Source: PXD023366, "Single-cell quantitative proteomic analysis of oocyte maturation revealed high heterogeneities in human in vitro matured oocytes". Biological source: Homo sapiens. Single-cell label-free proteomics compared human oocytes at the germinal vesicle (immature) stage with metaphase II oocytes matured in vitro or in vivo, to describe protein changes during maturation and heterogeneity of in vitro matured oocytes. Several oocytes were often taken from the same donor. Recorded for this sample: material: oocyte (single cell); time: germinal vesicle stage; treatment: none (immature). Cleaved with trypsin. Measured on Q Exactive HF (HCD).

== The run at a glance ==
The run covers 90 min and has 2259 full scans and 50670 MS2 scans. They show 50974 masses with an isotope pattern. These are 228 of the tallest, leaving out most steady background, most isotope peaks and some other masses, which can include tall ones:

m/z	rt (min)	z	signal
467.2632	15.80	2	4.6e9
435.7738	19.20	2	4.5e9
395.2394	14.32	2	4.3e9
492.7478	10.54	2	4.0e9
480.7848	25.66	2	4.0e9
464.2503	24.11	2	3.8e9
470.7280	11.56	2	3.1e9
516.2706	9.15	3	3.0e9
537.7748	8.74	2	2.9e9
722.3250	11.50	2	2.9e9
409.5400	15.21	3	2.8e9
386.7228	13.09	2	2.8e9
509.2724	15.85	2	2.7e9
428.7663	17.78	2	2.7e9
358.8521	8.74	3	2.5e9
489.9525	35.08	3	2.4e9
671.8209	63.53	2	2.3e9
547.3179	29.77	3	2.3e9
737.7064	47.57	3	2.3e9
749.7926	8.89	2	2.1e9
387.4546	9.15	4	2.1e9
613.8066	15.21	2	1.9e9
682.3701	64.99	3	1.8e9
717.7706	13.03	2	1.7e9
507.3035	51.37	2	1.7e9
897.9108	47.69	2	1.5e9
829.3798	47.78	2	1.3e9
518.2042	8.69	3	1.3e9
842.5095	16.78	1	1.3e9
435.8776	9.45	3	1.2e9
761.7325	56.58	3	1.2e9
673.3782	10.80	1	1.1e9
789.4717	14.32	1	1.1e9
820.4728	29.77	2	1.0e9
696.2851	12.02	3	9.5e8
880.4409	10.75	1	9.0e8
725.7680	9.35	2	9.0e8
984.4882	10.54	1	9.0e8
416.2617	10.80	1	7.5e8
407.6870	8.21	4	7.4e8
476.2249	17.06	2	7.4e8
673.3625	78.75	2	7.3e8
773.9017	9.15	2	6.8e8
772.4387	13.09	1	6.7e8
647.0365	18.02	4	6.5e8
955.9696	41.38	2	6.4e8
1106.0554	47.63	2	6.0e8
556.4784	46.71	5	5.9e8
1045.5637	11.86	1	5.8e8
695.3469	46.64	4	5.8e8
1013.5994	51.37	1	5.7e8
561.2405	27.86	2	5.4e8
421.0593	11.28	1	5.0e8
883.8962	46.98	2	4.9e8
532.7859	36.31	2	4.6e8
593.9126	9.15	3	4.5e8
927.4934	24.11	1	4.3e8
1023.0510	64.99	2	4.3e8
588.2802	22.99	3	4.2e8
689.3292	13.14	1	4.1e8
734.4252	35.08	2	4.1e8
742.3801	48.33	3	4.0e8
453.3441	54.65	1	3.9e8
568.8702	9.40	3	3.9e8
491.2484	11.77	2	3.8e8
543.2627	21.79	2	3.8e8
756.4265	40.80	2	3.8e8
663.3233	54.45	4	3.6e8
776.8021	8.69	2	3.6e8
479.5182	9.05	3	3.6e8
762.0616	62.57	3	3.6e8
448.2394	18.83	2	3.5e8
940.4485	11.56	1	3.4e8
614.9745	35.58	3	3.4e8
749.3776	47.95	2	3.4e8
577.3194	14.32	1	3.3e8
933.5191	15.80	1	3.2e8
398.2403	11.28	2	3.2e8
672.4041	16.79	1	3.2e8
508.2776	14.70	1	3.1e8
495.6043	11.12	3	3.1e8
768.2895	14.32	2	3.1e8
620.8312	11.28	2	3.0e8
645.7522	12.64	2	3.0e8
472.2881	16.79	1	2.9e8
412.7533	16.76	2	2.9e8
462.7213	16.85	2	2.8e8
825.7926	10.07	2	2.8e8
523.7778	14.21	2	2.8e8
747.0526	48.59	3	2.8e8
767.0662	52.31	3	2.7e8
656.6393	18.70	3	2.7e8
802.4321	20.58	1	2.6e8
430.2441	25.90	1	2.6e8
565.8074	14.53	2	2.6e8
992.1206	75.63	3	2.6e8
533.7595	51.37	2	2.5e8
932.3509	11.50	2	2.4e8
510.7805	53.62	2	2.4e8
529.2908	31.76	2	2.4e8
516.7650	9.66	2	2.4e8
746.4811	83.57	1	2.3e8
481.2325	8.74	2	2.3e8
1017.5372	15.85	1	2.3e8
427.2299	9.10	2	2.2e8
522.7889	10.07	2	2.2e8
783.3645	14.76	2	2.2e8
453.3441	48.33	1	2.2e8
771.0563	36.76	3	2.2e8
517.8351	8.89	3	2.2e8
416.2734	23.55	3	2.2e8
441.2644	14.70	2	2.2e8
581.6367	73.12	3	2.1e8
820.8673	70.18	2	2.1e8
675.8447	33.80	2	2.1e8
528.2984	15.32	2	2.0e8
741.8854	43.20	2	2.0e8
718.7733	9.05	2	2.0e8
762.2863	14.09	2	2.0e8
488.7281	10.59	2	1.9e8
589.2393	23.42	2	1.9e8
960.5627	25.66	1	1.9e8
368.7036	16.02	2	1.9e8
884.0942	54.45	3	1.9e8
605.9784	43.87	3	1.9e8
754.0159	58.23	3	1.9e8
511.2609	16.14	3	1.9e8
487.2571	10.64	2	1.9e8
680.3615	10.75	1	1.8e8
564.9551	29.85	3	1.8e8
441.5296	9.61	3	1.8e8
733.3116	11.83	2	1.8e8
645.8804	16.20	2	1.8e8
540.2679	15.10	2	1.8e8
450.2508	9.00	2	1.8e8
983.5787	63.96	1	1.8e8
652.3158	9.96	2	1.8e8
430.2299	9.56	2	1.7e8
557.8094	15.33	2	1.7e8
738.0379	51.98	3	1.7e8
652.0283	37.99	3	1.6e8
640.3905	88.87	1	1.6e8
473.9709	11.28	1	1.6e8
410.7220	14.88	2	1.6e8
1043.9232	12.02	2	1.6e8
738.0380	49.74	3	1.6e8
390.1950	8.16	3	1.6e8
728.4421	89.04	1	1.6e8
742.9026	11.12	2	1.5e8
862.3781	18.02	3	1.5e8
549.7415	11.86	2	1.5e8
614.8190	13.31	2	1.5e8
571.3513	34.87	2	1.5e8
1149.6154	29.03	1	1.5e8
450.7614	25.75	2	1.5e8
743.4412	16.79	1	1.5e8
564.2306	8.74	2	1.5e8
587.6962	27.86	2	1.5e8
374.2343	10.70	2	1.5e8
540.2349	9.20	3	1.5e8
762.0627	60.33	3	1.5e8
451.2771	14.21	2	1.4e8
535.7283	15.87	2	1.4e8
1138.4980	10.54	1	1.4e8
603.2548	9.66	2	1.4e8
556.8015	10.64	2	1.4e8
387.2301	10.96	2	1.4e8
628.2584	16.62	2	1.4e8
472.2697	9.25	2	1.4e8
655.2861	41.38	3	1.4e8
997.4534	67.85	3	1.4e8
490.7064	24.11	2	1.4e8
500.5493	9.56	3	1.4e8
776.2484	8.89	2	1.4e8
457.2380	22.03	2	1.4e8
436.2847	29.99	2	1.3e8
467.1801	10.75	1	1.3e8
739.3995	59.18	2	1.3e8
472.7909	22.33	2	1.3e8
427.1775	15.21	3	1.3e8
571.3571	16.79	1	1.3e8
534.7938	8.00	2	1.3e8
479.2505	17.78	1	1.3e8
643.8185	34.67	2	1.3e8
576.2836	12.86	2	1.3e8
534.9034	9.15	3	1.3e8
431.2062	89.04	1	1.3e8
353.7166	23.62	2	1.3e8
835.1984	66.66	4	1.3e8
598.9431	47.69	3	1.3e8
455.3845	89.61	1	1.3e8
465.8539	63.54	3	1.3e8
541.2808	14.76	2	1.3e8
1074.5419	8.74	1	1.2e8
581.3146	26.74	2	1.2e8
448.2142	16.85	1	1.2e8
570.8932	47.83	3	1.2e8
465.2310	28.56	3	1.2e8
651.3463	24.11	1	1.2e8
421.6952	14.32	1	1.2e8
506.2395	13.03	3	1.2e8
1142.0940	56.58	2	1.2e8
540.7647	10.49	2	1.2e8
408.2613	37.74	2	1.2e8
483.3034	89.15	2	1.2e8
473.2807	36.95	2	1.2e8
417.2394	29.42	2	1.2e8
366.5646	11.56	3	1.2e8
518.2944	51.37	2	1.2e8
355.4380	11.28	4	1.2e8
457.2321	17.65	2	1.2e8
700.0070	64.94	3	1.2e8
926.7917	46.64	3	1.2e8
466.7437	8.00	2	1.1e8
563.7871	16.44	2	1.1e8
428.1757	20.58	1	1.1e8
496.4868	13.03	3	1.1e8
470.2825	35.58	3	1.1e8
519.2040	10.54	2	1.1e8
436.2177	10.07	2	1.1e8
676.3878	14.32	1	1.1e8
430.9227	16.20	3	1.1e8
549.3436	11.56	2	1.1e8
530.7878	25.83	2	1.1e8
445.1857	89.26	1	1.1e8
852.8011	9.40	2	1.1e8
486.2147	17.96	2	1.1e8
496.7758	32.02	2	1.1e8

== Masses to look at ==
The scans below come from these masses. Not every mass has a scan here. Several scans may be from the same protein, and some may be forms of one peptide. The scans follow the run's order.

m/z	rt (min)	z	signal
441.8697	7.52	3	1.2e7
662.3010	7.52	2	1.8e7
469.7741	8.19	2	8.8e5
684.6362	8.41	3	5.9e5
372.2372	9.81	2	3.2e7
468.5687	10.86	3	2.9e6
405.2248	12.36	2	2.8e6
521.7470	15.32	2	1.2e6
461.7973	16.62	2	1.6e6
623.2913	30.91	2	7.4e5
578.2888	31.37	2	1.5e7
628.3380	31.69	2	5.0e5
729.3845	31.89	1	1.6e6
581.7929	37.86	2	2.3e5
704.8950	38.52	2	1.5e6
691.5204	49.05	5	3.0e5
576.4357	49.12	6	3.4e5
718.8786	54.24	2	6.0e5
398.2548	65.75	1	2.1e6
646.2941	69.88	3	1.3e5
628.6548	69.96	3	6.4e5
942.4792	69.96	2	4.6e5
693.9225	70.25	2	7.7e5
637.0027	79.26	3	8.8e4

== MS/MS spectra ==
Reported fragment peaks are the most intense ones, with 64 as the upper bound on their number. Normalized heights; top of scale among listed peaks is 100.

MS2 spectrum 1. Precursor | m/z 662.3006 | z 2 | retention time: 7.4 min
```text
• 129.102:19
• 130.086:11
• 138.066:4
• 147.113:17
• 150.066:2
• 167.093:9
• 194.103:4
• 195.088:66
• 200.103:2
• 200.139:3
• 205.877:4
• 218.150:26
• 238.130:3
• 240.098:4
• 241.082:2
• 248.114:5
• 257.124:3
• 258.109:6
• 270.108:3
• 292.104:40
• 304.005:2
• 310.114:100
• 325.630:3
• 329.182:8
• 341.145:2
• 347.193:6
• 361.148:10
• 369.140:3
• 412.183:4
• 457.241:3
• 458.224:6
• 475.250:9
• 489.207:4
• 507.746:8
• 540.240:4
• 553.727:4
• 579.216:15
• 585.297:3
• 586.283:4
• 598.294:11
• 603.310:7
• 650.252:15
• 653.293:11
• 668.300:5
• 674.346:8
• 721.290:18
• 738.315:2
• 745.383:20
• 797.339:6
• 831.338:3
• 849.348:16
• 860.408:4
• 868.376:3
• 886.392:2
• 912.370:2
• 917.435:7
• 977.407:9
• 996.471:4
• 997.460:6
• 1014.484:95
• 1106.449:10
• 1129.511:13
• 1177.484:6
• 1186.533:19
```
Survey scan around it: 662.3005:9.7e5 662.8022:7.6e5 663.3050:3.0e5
Identified fragments: y1 at 147.113, y2 at 218.150, y3 at 347.193, y4 at 475.250, y5 at 603.310, y6 at 674.346, y7 at 745.383, y8 at 860.408, y9 at 917.435, y10 at 1014.484, y10^2 at 507.746, y11 at 1129.511, y12 at 1186.533, b2 at 195.088, b3 at 310.114, b6 at 579.216, b7 at 650.252, b7^2 at 325.630, b8 at 721.290, b8^2 at 361.148, b9 at 849.348, b10 at 977.407, b10^2 at 489.207, b11 at 1106.449, b11^2 at 553.727, b12 at 1177.484, y1-H2O at 129.102, y1-NH3 at 130.086, y2-H2O at 200.139, y3-H2O at 329.182, y4-H2O at 457.241, y4-NH3 at 458.224, y5-H2O at 585.297, y5-NH3 at 586.283, y10-H2O at 996.471, y10-NH3 at 997.460, b3-H2O at 292.104, b9-H2O at 831.338, a2 at 167.093, p-H2O^2 at 653.293, internal AQ at 200.103, internal QE-H2O at 240.098, internal QQ at 257.124, internal QE at 258.109, internal GDP at 270.108, internal PGDA at 341.145, internal PGDAA at 412.183, internal PGDAAQ at 540.240
Candidates:
1. HGDPGDAAQQEAK: 0.99

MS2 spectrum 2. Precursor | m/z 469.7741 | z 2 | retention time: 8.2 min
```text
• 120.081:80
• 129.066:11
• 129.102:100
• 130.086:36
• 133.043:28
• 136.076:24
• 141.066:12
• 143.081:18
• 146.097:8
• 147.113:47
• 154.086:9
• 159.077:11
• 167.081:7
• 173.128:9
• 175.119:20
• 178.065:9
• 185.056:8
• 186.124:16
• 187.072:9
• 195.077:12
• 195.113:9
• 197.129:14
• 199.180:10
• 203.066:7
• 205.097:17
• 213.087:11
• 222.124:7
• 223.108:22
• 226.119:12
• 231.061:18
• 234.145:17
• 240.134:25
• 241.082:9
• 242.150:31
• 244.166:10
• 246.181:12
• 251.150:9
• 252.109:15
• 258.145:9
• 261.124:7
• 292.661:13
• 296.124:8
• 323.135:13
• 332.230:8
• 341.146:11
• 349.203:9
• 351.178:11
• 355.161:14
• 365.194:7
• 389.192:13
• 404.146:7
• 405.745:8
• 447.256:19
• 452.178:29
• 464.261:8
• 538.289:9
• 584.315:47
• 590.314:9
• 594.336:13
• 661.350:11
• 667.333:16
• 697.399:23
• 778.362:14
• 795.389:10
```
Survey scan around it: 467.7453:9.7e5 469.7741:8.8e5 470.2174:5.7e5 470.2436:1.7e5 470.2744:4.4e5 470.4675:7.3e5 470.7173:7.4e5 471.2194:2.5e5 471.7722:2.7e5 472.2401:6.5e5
Identified fragments: y1 at 147.113, y2 at 234.145, y4 at 447.256, y5 at 584.315, y5^2 at 292.661, y6 at 697.399, y6^2 at 349.203, y7^2 at 405.745, b2 at 129.066, b3 at 242.150, y1-H2O at 129.102, y1-NH3 at 130.086, internal HNV at 351.178, internal IHN at 365.194, internal IHNV at 464.261
Candidates:
1. GALIHNVSK: 0.99

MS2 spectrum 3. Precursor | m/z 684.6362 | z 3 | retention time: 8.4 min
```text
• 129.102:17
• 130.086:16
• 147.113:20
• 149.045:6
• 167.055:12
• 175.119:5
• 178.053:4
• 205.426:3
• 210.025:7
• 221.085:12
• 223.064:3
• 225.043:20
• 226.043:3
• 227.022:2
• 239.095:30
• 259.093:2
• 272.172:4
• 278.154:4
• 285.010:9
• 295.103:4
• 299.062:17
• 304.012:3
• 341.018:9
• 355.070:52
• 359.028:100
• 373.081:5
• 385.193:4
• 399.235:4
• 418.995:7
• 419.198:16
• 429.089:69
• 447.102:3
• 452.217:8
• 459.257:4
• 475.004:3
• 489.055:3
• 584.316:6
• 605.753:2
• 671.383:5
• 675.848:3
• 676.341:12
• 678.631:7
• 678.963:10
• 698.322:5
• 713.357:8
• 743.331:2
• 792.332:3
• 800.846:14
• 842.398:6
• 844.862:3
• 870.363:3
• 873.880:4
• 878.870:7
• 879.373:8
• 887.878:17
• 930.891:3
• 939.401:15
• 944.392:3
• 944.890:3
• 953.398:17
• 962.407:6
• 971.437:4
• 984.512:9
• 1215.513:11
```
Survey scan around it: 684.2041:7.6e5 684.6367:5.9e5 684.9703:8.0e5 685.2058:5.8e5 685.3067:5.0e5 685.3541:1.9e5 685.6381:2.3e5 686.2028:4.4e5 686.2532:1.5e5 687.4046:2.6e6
Identified fragments: y1 at 147.113, y2 at 278.154, y4 at 452.217, y7^2 at 419.198, y10^2 at 605.753, b3 at 399.235, b5 at 584.316, b6 at 713.357, b7 at 842.398, b8 at 971.437, b10 at 1215.513, b12^2 at 743.331, b13^2 at 800.846, b15^2 at 887.878, b16^2 at 953.398, y1-H2O at 129.102, y1-NH3 at 130.086, y16-H2O^2 at 939.401, b13-NH3^2 at 792.332, b15-H2O^2 at 878.870, b16-H2O^2 at 944.392, b16-NH3^2 at 944.890, p-H2O^3 at 678.631, p-NH3^3 at 678.963, b15-H2O^2 isotope at 879.373
Candidates:
1. RLEGQEEEEDNRDSSMK: 0.99

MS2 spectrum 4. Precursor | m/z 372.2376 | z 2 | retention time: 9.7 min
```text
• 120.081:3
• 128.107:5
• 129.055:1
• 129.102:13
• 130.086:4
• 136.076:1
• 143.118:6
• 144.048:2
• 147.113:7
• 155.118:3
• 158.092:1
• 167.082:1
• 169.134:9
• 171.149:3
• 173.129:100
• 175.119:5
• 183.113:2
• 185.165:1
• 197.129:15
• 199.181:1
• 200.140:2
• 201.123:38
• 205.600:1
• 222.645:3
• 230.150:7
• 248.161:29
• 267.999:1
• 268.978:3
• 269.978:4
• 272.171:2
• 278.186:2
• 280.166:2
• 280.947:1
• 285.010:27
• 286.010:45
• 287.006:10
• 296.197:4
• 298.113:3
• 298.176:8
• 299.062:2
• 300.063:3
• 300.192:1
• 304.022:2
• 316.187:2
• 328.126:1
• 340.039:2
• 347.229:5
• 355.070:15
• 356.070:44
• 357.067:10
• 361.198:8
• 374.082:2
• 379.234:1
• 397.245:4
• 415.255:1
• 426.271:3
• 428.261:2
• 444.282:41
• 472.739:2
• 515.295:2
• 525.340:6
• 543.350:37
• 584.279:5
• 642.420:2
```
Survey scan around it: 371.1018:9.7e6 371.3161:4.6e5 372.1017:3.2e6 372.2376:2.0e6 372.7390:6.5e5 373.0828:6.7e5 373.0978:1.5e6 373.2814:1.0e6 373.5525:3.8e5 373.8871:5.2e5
Identified fragments: y1 at 147.113, y2 at 248.161, y3 at 347.229, y4 at 444.282, y4^2 at 222.645, y5 at 543.350, y6 at 642.420, b2 at 201.123, b3 at 300.192, b4 at 397.245, y1-H2O at 129.102, y1-NH3 at 130.086, y2-H2O at 230.150, y4-H2O at 426.271, y5-H2O at 525.340, b2-H2O at 183.113, b4-H2O at 379.234, a2 at 173.129, internal VP-CO at 169.134, internal VP at 197.129, internal PVT-H2O at 280.166, internal VVP at 296.197, internal PVT at 298.176
Candidates:
1. TVVPVTK: 0.99

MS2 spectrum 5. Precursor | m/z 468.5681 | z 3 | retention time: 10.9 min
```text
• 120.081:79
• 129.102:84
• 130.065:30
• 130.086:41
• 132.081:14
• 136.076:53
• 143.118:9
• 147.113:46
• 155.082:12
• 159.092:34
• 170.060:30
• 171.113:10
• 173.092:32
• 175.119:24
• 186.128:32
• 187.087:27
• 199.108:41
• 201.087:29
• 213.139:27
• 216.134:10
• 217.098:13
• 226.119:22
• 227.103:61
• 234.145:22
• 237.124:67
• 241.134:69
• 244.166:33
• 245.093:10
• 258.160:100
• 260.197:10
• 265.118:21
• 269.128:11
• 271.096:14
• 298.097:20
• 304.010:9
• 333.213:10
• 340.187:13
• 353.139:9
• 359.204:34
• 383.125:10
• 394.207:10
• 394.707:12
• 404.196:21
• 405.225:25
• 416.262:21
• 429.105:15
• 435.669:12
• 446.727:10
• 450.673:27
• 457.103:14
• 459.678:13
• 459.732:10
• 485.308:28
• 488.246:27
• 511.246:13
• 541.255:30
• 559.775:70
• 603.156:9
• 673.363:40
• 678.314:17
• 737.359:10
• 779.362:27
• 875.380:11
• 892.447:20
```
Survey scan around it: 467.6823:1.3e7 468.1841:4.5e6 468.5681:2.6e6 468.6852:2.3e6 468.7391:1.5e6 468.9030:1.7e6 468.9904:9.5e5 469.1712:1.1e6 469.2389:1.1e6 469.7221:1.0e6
Identified fragments: y1 at 147.113, y2 at 244.166, y3 at 404.196, y4 at 541.255, y5 at 678.314, y6 at 779.362, y7 at 892.447, y7^2 at 446.727, y8^2 at 511.246, y9^2 at 559.775, y1-H2O at 129.102, y1-NH3 at 130.086, a2 at 258.160, internal PEI at 340.187, immonium W at 159.092
Candidates:
1. WVPEITHHC[+57.0215]PK: 0.99

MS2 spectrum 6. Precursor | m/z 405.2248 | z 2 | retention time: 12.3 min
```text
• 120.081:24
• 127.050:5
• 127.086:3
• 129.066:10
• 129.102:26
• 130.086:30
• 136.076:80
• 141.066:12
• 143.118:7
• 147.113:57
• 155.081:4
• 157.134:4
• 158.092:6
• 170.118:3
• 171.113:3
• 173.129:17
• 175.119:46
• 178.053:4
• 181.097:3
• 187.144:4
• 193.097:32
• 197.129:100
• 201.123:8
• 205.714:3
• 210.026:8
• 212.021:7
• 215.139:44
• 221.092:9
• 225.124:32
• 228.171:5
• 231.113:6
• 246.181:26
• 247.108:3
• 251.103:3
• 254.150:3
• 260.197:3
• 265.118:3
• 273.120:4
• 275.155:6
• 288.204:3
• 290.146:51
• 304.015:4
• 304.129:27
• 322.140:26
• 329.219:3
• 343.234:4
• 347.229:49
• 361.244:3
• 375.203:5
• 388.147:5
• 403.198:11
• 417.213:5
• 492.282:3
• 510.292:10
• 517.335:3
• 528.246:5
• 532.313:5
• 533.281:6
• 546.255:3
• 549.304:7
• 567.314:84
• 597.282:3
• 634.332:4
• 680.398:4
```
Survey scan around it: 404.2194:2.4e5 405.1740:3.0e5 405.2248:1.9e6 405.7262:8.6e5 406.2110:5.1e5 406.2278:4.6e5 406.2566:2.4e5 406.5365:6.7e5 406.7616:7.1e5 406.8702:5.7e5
Identified fragments: y1 at 147.113, y2 at 246.181, y3 at 347.229, y4 at 510.292, y5 at 567.314, y6 at 680.398, y1-H2O at 129.102, y1-NH3 at 130.086, y2-H2O at 228.171, y3-H2O at 329.219, y4-H2O at 492.282, y5-H2O at 549.304, y5-H2O^2 at 275.155, b2-H2O at 225.124, b5-H2O at 546.255, a2 at 215.139, internal LG-CO at 143.118, internal LG at 171.113, internal TV-CO at 173.129, internal GY-CO at 193.097, internal TV at 201.123, internal GY at 221.092, internal YT-H2O at 247.108, internal YT at 265.118, internal GYT-H2O at 304.129, internal GYT at 322.140, immonium Y at 136.076
Candidates:
1. ELGYTVK: 0.99

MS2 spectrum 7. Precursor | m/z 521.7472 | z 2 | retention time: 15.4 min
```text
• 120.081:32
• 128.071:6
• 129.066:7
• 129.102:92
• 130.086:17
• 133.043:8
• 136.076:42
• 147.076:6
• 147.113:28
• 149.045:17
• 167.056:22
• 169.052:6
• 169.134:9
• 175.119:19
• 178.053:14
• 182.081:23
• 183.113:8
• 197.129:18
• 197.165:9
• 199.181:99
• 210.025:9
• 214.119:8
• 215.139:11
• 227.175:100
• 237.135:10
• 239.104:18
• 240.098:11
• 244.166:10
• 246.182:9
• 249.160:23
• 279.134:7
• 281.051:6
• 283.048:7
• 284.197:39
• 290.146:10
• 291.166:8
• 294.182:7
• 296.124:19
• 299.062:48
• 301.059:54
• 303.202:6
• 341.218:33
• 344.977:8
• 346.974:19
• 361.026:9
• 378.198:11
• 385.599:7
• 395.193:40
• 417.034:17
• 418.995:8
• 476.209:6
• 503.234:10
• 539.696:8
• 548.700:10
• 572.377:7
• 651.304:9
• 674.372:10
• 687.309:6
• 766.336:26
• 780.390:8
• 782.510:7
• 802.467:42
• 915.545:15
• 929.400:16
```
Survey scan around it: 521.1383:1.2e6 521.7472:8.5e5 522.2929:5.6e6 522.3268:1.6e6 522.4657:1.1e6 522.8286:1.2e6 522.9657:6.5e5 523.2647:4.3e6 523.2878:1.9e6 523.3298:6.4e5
Identified fragments: y1 at 147.113, y3 at 291.166, y4 at 378.198, y6 at 651.304, y7 at 766.336, y8 at 929.400, y1-H2O at 129.102, y1-NH3 at 130.086, a2 at 249.160, immonium Y at 136.076
Candidates:
1. IYDSWSSGK: 0.90

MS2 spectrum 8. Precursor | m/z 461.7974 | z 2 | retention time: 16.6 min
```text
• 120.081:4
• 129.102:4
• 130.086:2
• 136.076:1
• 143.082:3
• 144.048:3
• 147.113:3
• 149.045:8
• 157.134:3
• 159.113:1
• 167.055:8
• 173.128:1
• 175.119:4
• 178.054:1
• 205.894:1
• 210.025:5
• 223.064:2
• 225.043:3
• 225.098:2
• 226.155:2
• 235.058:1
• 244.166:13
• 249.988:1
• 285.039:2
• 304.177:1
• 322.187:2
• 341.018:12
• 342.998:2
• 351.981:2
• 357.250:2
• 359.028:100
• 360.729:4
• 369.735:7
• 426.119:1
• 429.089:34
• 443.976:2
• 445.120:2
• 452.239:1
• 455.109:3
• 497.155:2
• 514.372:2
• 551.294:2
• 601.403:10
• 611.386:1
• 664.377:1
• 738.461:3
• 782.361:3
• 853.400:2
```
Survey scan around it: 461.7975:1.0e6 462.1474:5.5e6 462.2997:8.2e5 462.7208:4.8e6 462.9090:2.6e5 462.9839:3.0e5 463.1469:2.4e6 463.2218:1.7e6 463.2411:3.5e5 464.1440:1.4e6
Identified fragments: y1 at 175.119, y4 at 514.372, y5 at 601.403, y6 at 738.461, y6^2 at 369.735, b3 at 322.187, y6-H2O^2 at 360.729, b3-H2O at 304.177, a2 at 157.134
Candidates:
1. ALHSLLLR: 0.90

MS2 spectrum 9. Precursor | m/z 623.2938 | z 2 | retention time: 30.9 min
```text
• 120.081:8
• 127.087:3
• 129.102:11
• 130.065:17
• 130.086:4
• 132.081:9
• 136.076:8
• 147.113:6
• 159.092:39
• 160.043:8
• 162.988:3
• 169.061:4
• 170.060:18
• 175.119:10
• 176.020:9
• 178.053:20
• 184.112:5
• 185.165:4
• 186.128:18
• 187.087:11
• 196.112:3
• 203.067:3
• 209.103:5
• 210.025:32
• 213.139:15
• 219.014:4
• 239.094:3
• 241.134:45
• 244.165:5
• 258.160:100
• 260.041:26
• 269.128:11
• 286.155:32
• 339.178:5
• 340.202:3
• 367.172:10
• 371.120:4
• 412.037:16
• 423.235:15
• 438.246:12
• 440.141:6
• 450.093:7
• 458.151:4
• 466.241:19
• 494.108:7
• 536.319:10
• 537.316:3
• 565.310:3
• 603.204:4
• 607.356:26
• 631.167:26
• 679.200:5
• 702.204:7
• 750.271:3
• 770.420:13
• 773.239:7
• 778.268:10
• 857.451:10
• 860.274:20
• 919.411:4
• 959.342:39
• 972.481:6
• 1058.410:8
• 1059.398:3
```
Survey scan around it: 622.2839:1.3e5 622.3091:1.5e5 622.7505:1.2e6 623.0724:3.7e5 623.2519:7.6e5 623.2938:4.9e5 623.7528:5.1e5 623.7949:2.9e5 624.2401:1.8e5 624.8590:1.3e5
Identified fragments: y1 at 175.119, y3 at 423.235, y4 at 536.319, y5 at 607.356, y6 at 770.420, y7 at 857.451, y8 at 972.481, b2-H2O at 169.061, b4-H2O at 371.120, b5-H2O at 458.151, immonium F at 120.081, immonium Y at 136.076
Candidates:
1. EGSDSYAITFR: 0.90

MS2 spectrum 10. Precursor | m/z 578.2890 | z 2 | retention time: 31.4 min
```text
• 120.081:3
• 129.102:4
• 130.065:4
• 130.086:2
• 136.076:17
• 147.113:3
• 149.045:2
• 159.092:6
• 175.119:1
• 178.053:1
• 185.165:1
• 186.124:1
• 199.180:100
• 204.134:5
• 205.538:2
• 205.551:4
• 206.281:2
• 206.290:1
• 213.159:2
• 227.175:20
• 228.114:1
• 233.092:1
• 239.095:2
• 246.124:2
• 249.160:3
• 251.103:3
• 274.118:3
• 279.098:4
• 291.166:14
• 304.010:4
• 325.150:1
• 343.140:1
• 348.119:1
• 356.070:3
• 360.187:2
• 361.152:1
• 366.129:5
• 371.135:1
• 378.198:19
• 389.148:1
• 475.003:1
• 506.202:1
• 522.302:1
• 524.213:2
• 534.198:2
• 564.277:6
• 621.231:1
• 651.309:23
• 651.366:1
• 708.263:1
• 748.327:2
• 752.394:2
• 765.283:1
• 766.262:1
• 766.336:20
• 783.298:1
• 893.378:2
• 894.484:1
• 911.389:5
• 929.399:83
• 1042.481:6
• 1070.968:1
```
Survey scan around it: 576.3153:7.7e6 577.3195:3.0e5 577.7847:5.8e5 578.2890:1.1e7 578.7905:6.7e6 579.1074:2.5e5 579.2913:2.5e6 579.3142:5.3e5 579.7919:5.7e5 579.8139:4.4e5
Compared with scan 7, the neutral mass is about 113.08 Da heavier. Recurring here: that scan's y1, y3, y4, y6, y7 and y8.
Identified fragments: y1 at 147.113, y2 at 204.134, y3 at 291.166, y4 at 378.198, y5 at 564.277, y6 at 651.309, y7 at 766.336, y8 at 929.399, y9 at 1042.481, b2 at 227.175, y1-H2O at 129.102, y1-NH3 at 130.086, y2-H2O at 186.124, y4-H2O at 360.187, y7-H2O at 748.327, y8-H2O at 911.389, a2 at 199.180, internal SW-CO at 246.124, internal YD-CO at 251.103, internal SW at 274.118, internal YD at 279.098, internal SWS-H2O at 343.140, internal YDS-H2O at 348.119, internal SWS at 361.152, internal YDS at 366.129, internal DSW-H2O at 371.135, internal DSW at 389.148, immonium Y at 136.076, immonium W at 159.092
Candidates:
1. LIYDSWSSGK: 0.99

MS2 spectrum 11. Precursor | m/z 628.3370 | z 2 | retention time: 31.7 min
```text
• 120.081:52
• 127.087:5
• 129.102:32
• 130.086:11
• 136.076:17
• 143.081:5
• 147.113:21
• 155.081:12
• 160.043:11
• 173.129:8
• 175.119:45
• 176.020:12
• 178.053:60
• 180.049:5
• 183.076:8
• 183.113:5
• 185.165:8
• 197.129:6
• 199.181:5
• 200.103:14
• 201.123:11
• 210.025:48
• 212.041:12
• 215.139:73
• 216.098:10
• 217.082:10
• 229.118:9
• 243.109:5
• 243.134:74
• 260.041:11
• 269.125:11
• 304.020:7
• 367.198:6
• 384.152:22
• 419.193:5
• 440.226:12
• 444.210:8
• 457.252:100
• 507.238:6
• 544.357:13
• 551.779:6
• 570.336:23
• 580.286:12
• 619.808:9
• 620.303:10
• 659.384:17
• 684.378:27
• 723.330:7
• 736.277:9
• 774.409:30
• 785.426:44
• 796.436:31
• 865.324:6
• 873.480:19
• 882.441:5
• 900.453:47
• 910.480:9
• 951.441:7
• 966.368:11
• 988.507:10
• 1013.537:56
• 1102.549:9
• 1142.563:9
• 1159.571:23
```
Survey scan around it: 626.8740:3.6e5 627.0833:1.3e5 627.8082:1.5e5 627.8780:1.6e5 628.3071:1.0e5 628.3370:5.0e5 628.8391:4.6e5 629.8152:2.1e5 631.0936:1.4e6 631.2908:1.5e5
Identified fragments: y1 at 175.119, y4 at 457.252, y5 at 570.336, y6 at 684.378, y7 at 785.426, y8 at 900.453, y9 at 1013.537, b2 at 243.134, y4-NH3 at 440.226, y8-H2O at 882.441, a2 at 215.139, internal LD-CO at 201.123, internal TN at 216.098, internal DT at 217.082, internal LD at 229.118, internal LDTN at 444.210
Candidates:
1. LELDTNLPANR: 0.99

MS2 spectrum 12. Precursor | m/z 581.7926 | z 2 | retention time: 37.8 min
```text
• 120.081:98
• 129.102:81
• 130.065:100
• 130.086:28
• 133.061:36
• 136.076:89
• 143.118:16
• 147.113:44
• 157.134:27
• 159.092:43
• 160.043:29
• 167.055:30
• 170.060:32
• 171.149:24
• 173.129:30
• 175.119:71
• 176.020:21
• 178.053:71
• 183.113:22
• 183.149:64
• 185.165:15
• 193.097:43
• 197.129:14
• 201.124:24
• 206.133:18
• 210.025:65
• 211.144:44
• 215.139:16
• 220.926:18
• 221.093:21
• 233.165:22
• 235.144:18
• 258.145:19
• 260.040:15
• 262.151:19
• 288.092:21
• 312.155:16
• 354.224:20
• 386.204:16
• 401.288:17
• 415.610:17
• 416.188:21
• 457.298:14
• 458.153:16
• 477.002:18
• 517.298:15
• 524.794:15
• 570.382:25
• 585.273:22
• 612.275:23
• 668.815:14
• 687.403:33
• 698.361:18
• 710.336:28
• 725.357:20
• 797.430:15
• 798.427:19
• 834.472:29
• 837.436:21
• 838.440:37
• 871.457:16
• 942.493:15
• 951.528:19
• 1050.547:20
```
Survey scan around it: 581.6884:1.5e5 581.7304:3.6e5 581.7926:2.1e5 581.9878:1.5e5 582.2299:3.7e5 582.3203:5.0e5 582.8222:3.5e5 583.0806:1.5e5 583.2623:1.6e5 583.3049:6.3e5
Identified fragments: y1 at 147.113, y7 at 871.457, y8 at 942.493, b2 at 221.093, y1-H2O at 129.102, y1-NH3 at 130.086, a2 at 193.097, immonium F at 120.081, immonium Y at 136.076
Candidates:
1. GYAYIEFATK: 0.90

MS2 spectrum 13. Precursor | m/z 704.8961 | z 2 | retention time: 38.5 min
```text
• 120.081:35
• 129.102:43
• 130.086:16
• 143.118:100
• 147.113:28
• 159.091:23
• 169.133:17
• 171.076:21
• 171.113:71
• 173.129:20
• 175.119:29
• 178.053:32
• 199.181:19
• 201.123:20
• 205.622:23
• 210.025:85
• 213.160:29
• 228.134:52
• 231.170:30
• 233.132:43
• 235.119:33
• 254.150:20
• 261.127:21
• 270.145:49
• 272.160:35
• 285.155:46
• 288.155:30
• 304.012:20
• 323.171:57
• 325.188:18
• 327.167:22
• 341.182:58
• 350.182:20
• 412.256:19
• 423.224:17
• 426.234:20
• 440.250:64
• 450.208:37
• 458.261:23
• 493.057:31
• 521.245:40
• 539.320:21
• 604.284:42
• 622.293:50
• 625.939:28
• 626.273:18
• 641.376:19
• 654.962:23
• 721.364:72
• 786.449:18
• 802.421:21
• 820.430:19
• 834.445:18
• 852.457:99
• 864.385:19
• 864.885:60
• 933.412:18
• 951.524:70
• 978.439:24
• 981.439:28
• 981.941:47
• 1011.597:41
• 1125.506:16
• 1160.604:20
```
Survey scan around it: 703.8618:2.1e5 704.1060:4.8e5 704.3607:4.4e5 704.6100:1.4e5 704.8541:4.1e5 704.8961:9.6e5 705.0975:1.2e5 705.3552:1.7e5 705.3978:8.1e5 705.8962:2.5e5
Identified fragments: y2 at 231.170, y8 at 852.457, y9 at 951.524, b2 at 171.113, b3 at 272.160, b5 at 458.261, y2-H2O at 213.160, y8-H2O at 834.445, b3-H2O at 254.150, b4-H2O at 341.182, b5-H2O at 440.250, b6-H2O at 539.320, b12-H2O at 1160.604, a2 at 143.118, internal TSV-H2O at 270.145, internal TSV at 288.155, internal PSHQ at 450.208, internal PSHQA at 521.245, internal PSHQAT at 622.293
Candidates:
1. GITSVVPSHQATVL: 0.90

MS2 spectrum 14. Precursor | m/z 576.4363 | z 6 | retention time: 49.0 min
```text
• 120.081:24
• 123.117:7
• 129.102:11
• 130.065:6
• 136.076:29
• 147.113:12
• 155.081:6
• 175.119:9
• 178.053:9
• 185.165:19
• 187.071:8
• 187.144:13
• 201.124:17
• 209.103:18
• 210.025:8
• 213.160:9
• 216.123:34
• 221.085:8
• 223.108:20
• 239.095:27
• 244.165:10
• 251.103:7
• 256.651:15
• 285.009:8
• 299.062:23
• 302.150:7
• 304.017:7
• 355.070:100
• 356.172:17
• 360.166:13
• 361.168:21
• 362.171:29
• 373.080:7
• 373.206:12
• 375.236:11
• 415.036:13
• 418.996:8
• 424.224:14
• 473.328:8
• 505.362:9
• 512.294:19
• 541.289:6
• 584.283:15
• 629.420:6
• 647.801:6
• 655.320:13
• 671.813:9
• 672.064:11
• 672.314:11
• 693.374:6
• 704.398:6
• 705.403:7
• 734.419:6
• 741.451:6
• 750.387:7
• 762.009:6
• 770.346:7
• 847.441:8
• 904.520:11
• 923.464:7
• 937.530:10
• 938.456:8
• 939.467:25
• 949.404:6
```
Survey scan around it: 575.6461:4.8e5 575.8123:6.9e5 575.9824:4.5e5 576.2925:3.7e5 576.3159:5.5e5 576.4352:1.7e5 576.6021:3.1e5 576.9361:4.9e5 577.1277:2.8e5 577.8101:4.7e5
Identified fragments: y1 at 175.119, y3 at 375.236, y4 at 512.294, y4^2 at 256.651, y19^3 at 762.009, b2 at 209.103, b3 at 356.172, b5 at 584.283, b6 at 655.320, b7 at 770.346, y10-H2O^2 at 647.801, internal PGF at 302.150, immonium F at 120.081, immonium Y at 136.076
Candidates:
1. AHFLDADPGFVHSDGTISHHDMYDYLHLSR: 0.90

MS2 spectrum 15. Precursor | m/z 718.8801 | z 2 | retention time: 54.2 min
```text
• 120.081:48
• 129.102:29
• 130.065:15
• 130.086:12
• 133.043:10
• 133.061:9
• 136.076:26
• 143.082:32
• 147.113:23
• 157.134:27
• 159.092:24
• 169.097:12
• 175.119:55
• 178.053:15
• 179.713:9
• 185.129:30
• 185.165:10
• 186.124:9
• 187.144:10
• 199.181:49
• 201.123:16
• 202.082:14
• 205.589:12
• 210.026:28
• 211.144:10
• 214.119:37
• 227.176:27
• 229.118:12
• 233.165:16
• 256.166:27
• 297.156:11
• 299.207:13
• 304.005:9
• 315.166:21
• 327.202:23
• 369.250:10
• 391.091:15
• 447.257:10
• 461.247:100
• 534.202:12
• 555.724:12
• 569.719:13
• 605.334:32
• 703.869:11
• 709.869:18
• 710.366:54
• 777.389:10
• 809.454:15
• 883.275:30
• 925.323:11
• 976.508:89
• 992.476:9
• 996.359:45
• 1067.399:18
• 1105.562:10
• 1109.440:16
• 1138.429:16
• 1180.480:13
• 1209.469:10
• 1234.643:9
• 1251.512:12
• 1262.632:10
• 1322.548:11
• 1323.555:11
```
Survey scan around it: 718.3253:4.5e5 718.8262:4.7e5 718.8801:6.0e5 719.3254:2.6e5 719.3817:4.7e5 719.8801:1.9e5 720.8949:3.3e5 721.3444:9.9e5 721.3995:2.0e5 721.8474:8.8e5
Identified fragments: no ion series assigned
Candidates: unassigned

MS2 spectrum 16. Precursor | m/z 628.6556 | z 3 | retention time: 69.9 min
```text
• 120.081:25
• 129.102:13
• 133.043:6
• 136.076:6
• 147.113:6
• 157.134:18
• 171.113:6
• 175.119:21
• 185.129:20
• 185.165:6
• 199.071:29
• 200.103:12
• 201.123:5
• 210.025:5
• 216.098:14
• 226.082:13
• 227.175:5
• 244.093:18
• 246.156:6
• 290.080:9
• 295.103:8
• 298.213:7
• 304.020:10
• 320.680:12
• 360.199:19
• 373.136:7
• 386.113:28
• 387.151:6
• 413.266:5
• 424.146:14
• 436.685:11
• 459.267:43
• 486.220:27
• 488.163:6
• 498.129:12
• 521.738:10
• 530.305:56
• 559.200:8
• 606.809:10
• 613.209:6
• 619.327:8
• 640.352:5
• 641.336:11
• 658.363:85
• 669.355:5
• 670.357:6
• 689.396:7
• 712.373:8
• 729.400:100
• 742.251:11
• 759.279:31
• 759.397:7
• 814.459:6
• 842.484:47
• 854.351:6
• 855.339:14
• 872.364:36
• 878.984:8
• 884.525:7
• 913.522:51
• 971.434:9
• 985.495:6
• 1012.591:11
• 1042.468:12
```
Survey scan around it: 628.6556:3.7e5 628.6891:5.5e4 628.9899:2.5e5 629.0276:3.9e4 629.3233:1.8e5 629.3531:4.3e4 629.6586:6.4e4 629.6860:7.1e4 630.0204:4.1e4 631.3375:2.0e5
Identified fragments: y1 at 175.119, y2 at 246.156, y3 at 360.199, y4 at 459.267, y5 at 530.305, y6 at 658.363, y7 at 729.400, y8 at 842.484, y9 at 913.522, y10 at 1012.591, b2 at 244.093, b3 at 373.136, b4 at 488.163, b5 at 559.200, b7 at 759.279, b8 at 872.364, b9 at 971.434, b10 at 1042.468, y6-NH3 at 641.336, y7-NH3 at 712.373, b2-H2O at 226.082, b6-NH3 at 613.209, b7-NH3 at 742.251, b8-H2O at 854.351, b8-NH3 at 855.339, a2 at 216.098, internal AL-CO at 157.134, internal VA at 171.113, internal AL at 185.129, internal AQ at 200.103, internal EDAA at 387.151
Candidates:
1. NEEDAAELVALAQAVNAR: 0.99

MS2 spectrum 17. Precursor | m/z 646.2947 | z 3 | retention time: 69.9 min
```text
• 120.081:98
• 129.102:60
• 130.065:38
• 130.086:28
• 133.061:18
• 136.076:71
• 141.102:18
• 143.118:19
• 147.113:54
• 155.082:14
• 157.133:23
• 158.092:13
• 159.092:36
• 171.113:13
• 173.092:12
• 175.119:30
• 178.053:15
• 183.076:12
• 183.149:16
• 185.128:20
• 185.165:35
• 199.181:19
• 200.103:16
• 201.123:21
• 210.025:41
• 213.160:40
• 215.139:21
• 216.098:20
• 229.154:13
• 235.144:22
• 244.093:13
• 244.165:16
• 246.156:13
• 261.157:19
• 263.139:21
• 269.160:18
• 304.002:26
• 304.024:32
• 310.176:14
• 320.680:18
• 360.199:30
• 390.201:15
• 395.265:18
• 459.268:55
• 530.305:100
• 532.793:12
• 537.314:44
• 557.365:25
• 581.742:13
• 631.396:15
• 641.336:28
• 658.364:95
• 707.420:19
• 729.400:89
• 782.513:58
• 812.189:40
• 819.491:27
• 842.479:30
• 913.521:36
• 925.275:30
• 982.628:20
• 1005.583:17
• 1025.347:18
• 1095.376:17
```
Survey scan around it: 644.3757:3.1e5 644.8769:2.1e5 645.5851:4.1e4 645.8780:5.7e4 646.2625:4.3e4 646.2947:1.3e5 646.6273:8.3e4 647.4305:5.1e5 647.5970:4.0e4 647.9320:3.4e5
Relative to scan 16, this peptide measures about 52.92 Da heavier. The peaks in common include that scan's y2, y3, y4, y5, y6, y7, y8 and y9. Shifted by that mass: that scan's b7 to 812.189, b8 to 925.275, b10 to 1095.376.
Identified fragments: y1 at 175.119, y2 at 246.156, y3 at 360.199, y4 at 459.268, y5 at 530.305, y6 at 658.364, y7 at 729.400, y8 at 842.479, y9 at 913.521, b2 at 244.093, b7 at 812.189, b8 at 925.275, b10 at 1095.376, y1-NH3 at 158.092, y6-NH3 at 641.336, a2 at 216.098
Candidates:
1. NEEDAAELVALAQAVNAR with an iron(III) ion in place of three protons (+52.911 Da); the site is not settled: 0.90

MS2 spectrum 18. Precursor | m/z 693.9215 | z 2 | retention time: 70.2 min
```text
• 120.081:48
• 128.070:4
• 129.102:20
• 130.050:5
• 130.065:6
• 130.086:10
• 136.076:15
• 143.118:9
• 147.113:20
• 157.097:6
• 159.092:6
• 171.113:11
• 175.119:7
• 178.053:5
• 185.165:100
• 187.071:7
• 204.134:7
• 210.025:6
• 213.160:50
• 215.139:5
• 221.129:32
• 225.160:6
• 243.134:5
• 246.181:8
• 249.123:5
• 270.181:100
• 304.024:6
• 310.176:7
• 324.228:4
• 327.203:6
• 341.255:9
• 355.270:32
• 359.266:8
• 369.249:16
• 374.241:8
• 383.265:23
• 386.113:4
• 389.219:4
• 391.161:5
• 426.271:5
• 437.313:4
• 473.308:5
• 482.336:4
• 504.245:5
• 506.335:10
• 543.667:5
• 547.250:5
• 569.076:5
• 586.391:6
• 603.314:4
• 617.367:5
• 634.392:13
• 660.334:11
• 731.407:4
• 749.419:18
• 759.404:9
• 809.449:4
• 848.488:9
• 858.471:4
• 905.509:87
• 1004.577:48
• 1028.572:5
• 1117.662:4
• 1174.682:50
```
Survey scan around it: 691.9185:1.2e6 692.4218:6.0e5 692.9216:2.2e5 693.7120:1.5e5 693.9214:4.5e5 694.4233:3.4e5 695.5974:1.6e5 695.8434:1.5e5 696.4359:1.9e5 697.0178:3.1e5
Identified fragments: y1 at 147.113, y2 at 246.181, y3 at 359.266, y4 at 506.335, y5 at 634.392, y6 at 749.419, y7 at 848.488, y8 at 905.509, y9 at 1004.577, y10 at 1117.662, y11 at 1174.682, b2 at 213.160, b3 at 270.181, b4 at 383.265, b5 at 482.336, b10 at 1028.572, y1-H2O at 129.102, y1-NH3 at 130.086, y3-H2O at 341.255, y5-NH3 at 617.367, y6-H2O at 731.407, a2 at 185.165, a4 at 355.270, internal GL-CO at 143.118, internal VG at 157.097, internal GL at 171.113, internal GLVG at 327.203, internal VGLV at 369.249, internal QFL at 389.219, internal DQF at 391.161, internal DQFL at 504.245, immonium F at 120.081
Candidates:
1. IVGLVGVDQFLVK: 0.99

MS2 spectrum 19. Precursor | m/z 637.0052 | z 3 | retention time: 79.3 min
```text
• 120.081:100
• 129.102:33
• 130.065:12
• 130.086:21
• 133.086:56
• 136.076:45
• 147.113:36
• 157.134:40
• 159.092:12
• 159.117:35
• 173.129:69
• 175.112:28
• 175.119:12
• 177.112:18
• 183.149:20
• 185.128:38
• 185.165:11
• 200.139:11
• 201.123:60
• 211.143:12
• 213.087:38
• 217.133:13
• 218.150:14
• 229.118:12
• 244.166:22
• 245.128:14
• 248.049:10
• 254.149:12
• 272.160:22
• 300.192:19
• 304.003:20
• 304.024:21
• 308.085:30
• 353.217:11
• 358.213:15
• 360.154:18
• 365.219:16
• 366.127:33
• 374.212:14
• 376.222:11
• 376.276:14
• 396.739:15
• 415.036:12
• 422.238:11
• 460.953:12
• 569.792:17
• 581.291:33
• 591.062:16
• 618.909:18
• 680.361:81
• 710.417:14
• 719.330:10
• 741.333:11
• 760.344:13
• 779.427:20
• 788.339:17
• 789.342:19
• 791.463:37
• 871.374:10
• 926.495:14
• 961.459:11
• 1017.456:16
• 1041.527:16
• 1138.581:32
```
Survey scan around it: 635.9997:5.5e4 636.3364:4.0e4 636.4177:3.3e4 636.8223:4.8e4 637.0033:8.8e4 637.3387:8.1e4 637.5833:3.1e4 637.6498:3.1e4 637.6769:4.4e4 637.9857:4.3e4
Identified fragments: y1 at 147.113, y2 at 218.150, y3 at 365.219, y5 at 581.291, y6 at 680.361, y7 at 779.427, y8 at 926.495, y9 at 1041.527, y10 at 1138.581, y10^2 at 569.792, b2 at 201.123, b3 at 300.192, y1-H2O at 129.102, y1-NH3 at 130.086, y2-H2O at 200.139, b4-H2O at 353.217, a2 at 173.129, internal ASL-H2O at 254.149, internal ASL at 272.160, internal PDF at 360.154, immonium F at 120.081
Candidates:
1. SLVASLAEPDFVVTDFAK: 0.99

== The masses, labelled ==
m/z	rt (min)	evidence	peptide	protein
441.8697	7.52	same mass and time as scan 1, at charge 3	HGDPGDAAQQEAK	PDCD5
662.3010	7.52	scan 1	HGDPGDAAQQEAK	PDCD5
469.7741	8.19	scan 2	GALIHNVSK	PLCG2
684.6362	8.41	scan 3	RLEGQEEEEDNRDSSMK	CHGA
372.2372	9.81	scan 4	TVVPVTK	CRYM
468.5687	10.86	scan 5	WVPEITHHC[+57.0215]PK	CDC42
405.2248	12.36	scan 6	ELGYTVK	LRPAP1
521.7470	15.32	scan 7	IYDSWSSGK	CRYM
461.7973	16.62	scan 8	ALHSLLLR	PAFAH1B3
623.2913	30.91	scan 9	EGSDSYAITFR	PLCG2
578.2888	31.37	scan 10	LIYDSWSSGK	CRYM
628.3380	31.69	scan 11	LELDTNLPANR	DDT (or a close relative)
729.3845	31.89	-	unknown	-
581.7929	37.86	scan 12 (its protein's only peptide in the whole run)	GYAYIEFATK	PABPN1L (rests on one peptide)
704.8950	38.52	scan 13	GITSVVPSHQATVL	CRYM
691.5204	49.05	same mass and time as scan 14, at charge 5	AHFLDADPGFVHSDGTISHHDMYDYLHLSR	PAFAH1B3
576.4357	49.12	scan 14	AHFLDADPGFVHSDGTISHHDMYDYLHLSR	PAFAH1B3
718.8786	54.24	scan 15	unknown	-
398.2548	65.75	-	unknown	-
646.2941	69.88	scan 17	NEEDAAELVALAQAVNAR plus an iron(III) ion in place of three protons (+52.911 Da), site not determined	UBA1
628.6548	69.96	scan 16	NEEDAAELVALAQAVNAR	UBA1
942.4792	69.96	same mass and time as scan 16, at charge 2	NEEDAAELVALAQAVNAR	UBA1
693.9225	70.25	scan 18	IVGLVGVDQFLVK	EEF2
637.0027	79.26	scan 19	SLVASLAEPDFVVTDFAK	UBA1

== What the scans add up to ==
- Scans 2 and 9: 2 peptides of 1-phosphatidylinositol 4,5-bisphosphate phosphodiesterase gamma-2 (PLCG2, P16885). These scans cover residues 675-685 and 793-801 of its 1265 residues.
- Scans 4, 7, 10 and 13: 4 peptides of Ketimine reductase mu-crystallin (CRYM, Q14894). These scans cover residues 48-54, 84-97 and 305-314 of its 314 residues.
- Scans 8 and 14: 2 peptides of Platelet-activating factor acetylhydrolase IB subunit alpha1 (PAFAH1B3, Q15102). These scans cover residues 169-198 and 207-214 of its 231 residues.
- Scans 16, 17 and 19: 2 peptides of Ubiquitin-like modifier-activating enzyme 1 (UBA1, P22314). These scans cover residues 305-322 and 351-368 of its 1058 residues.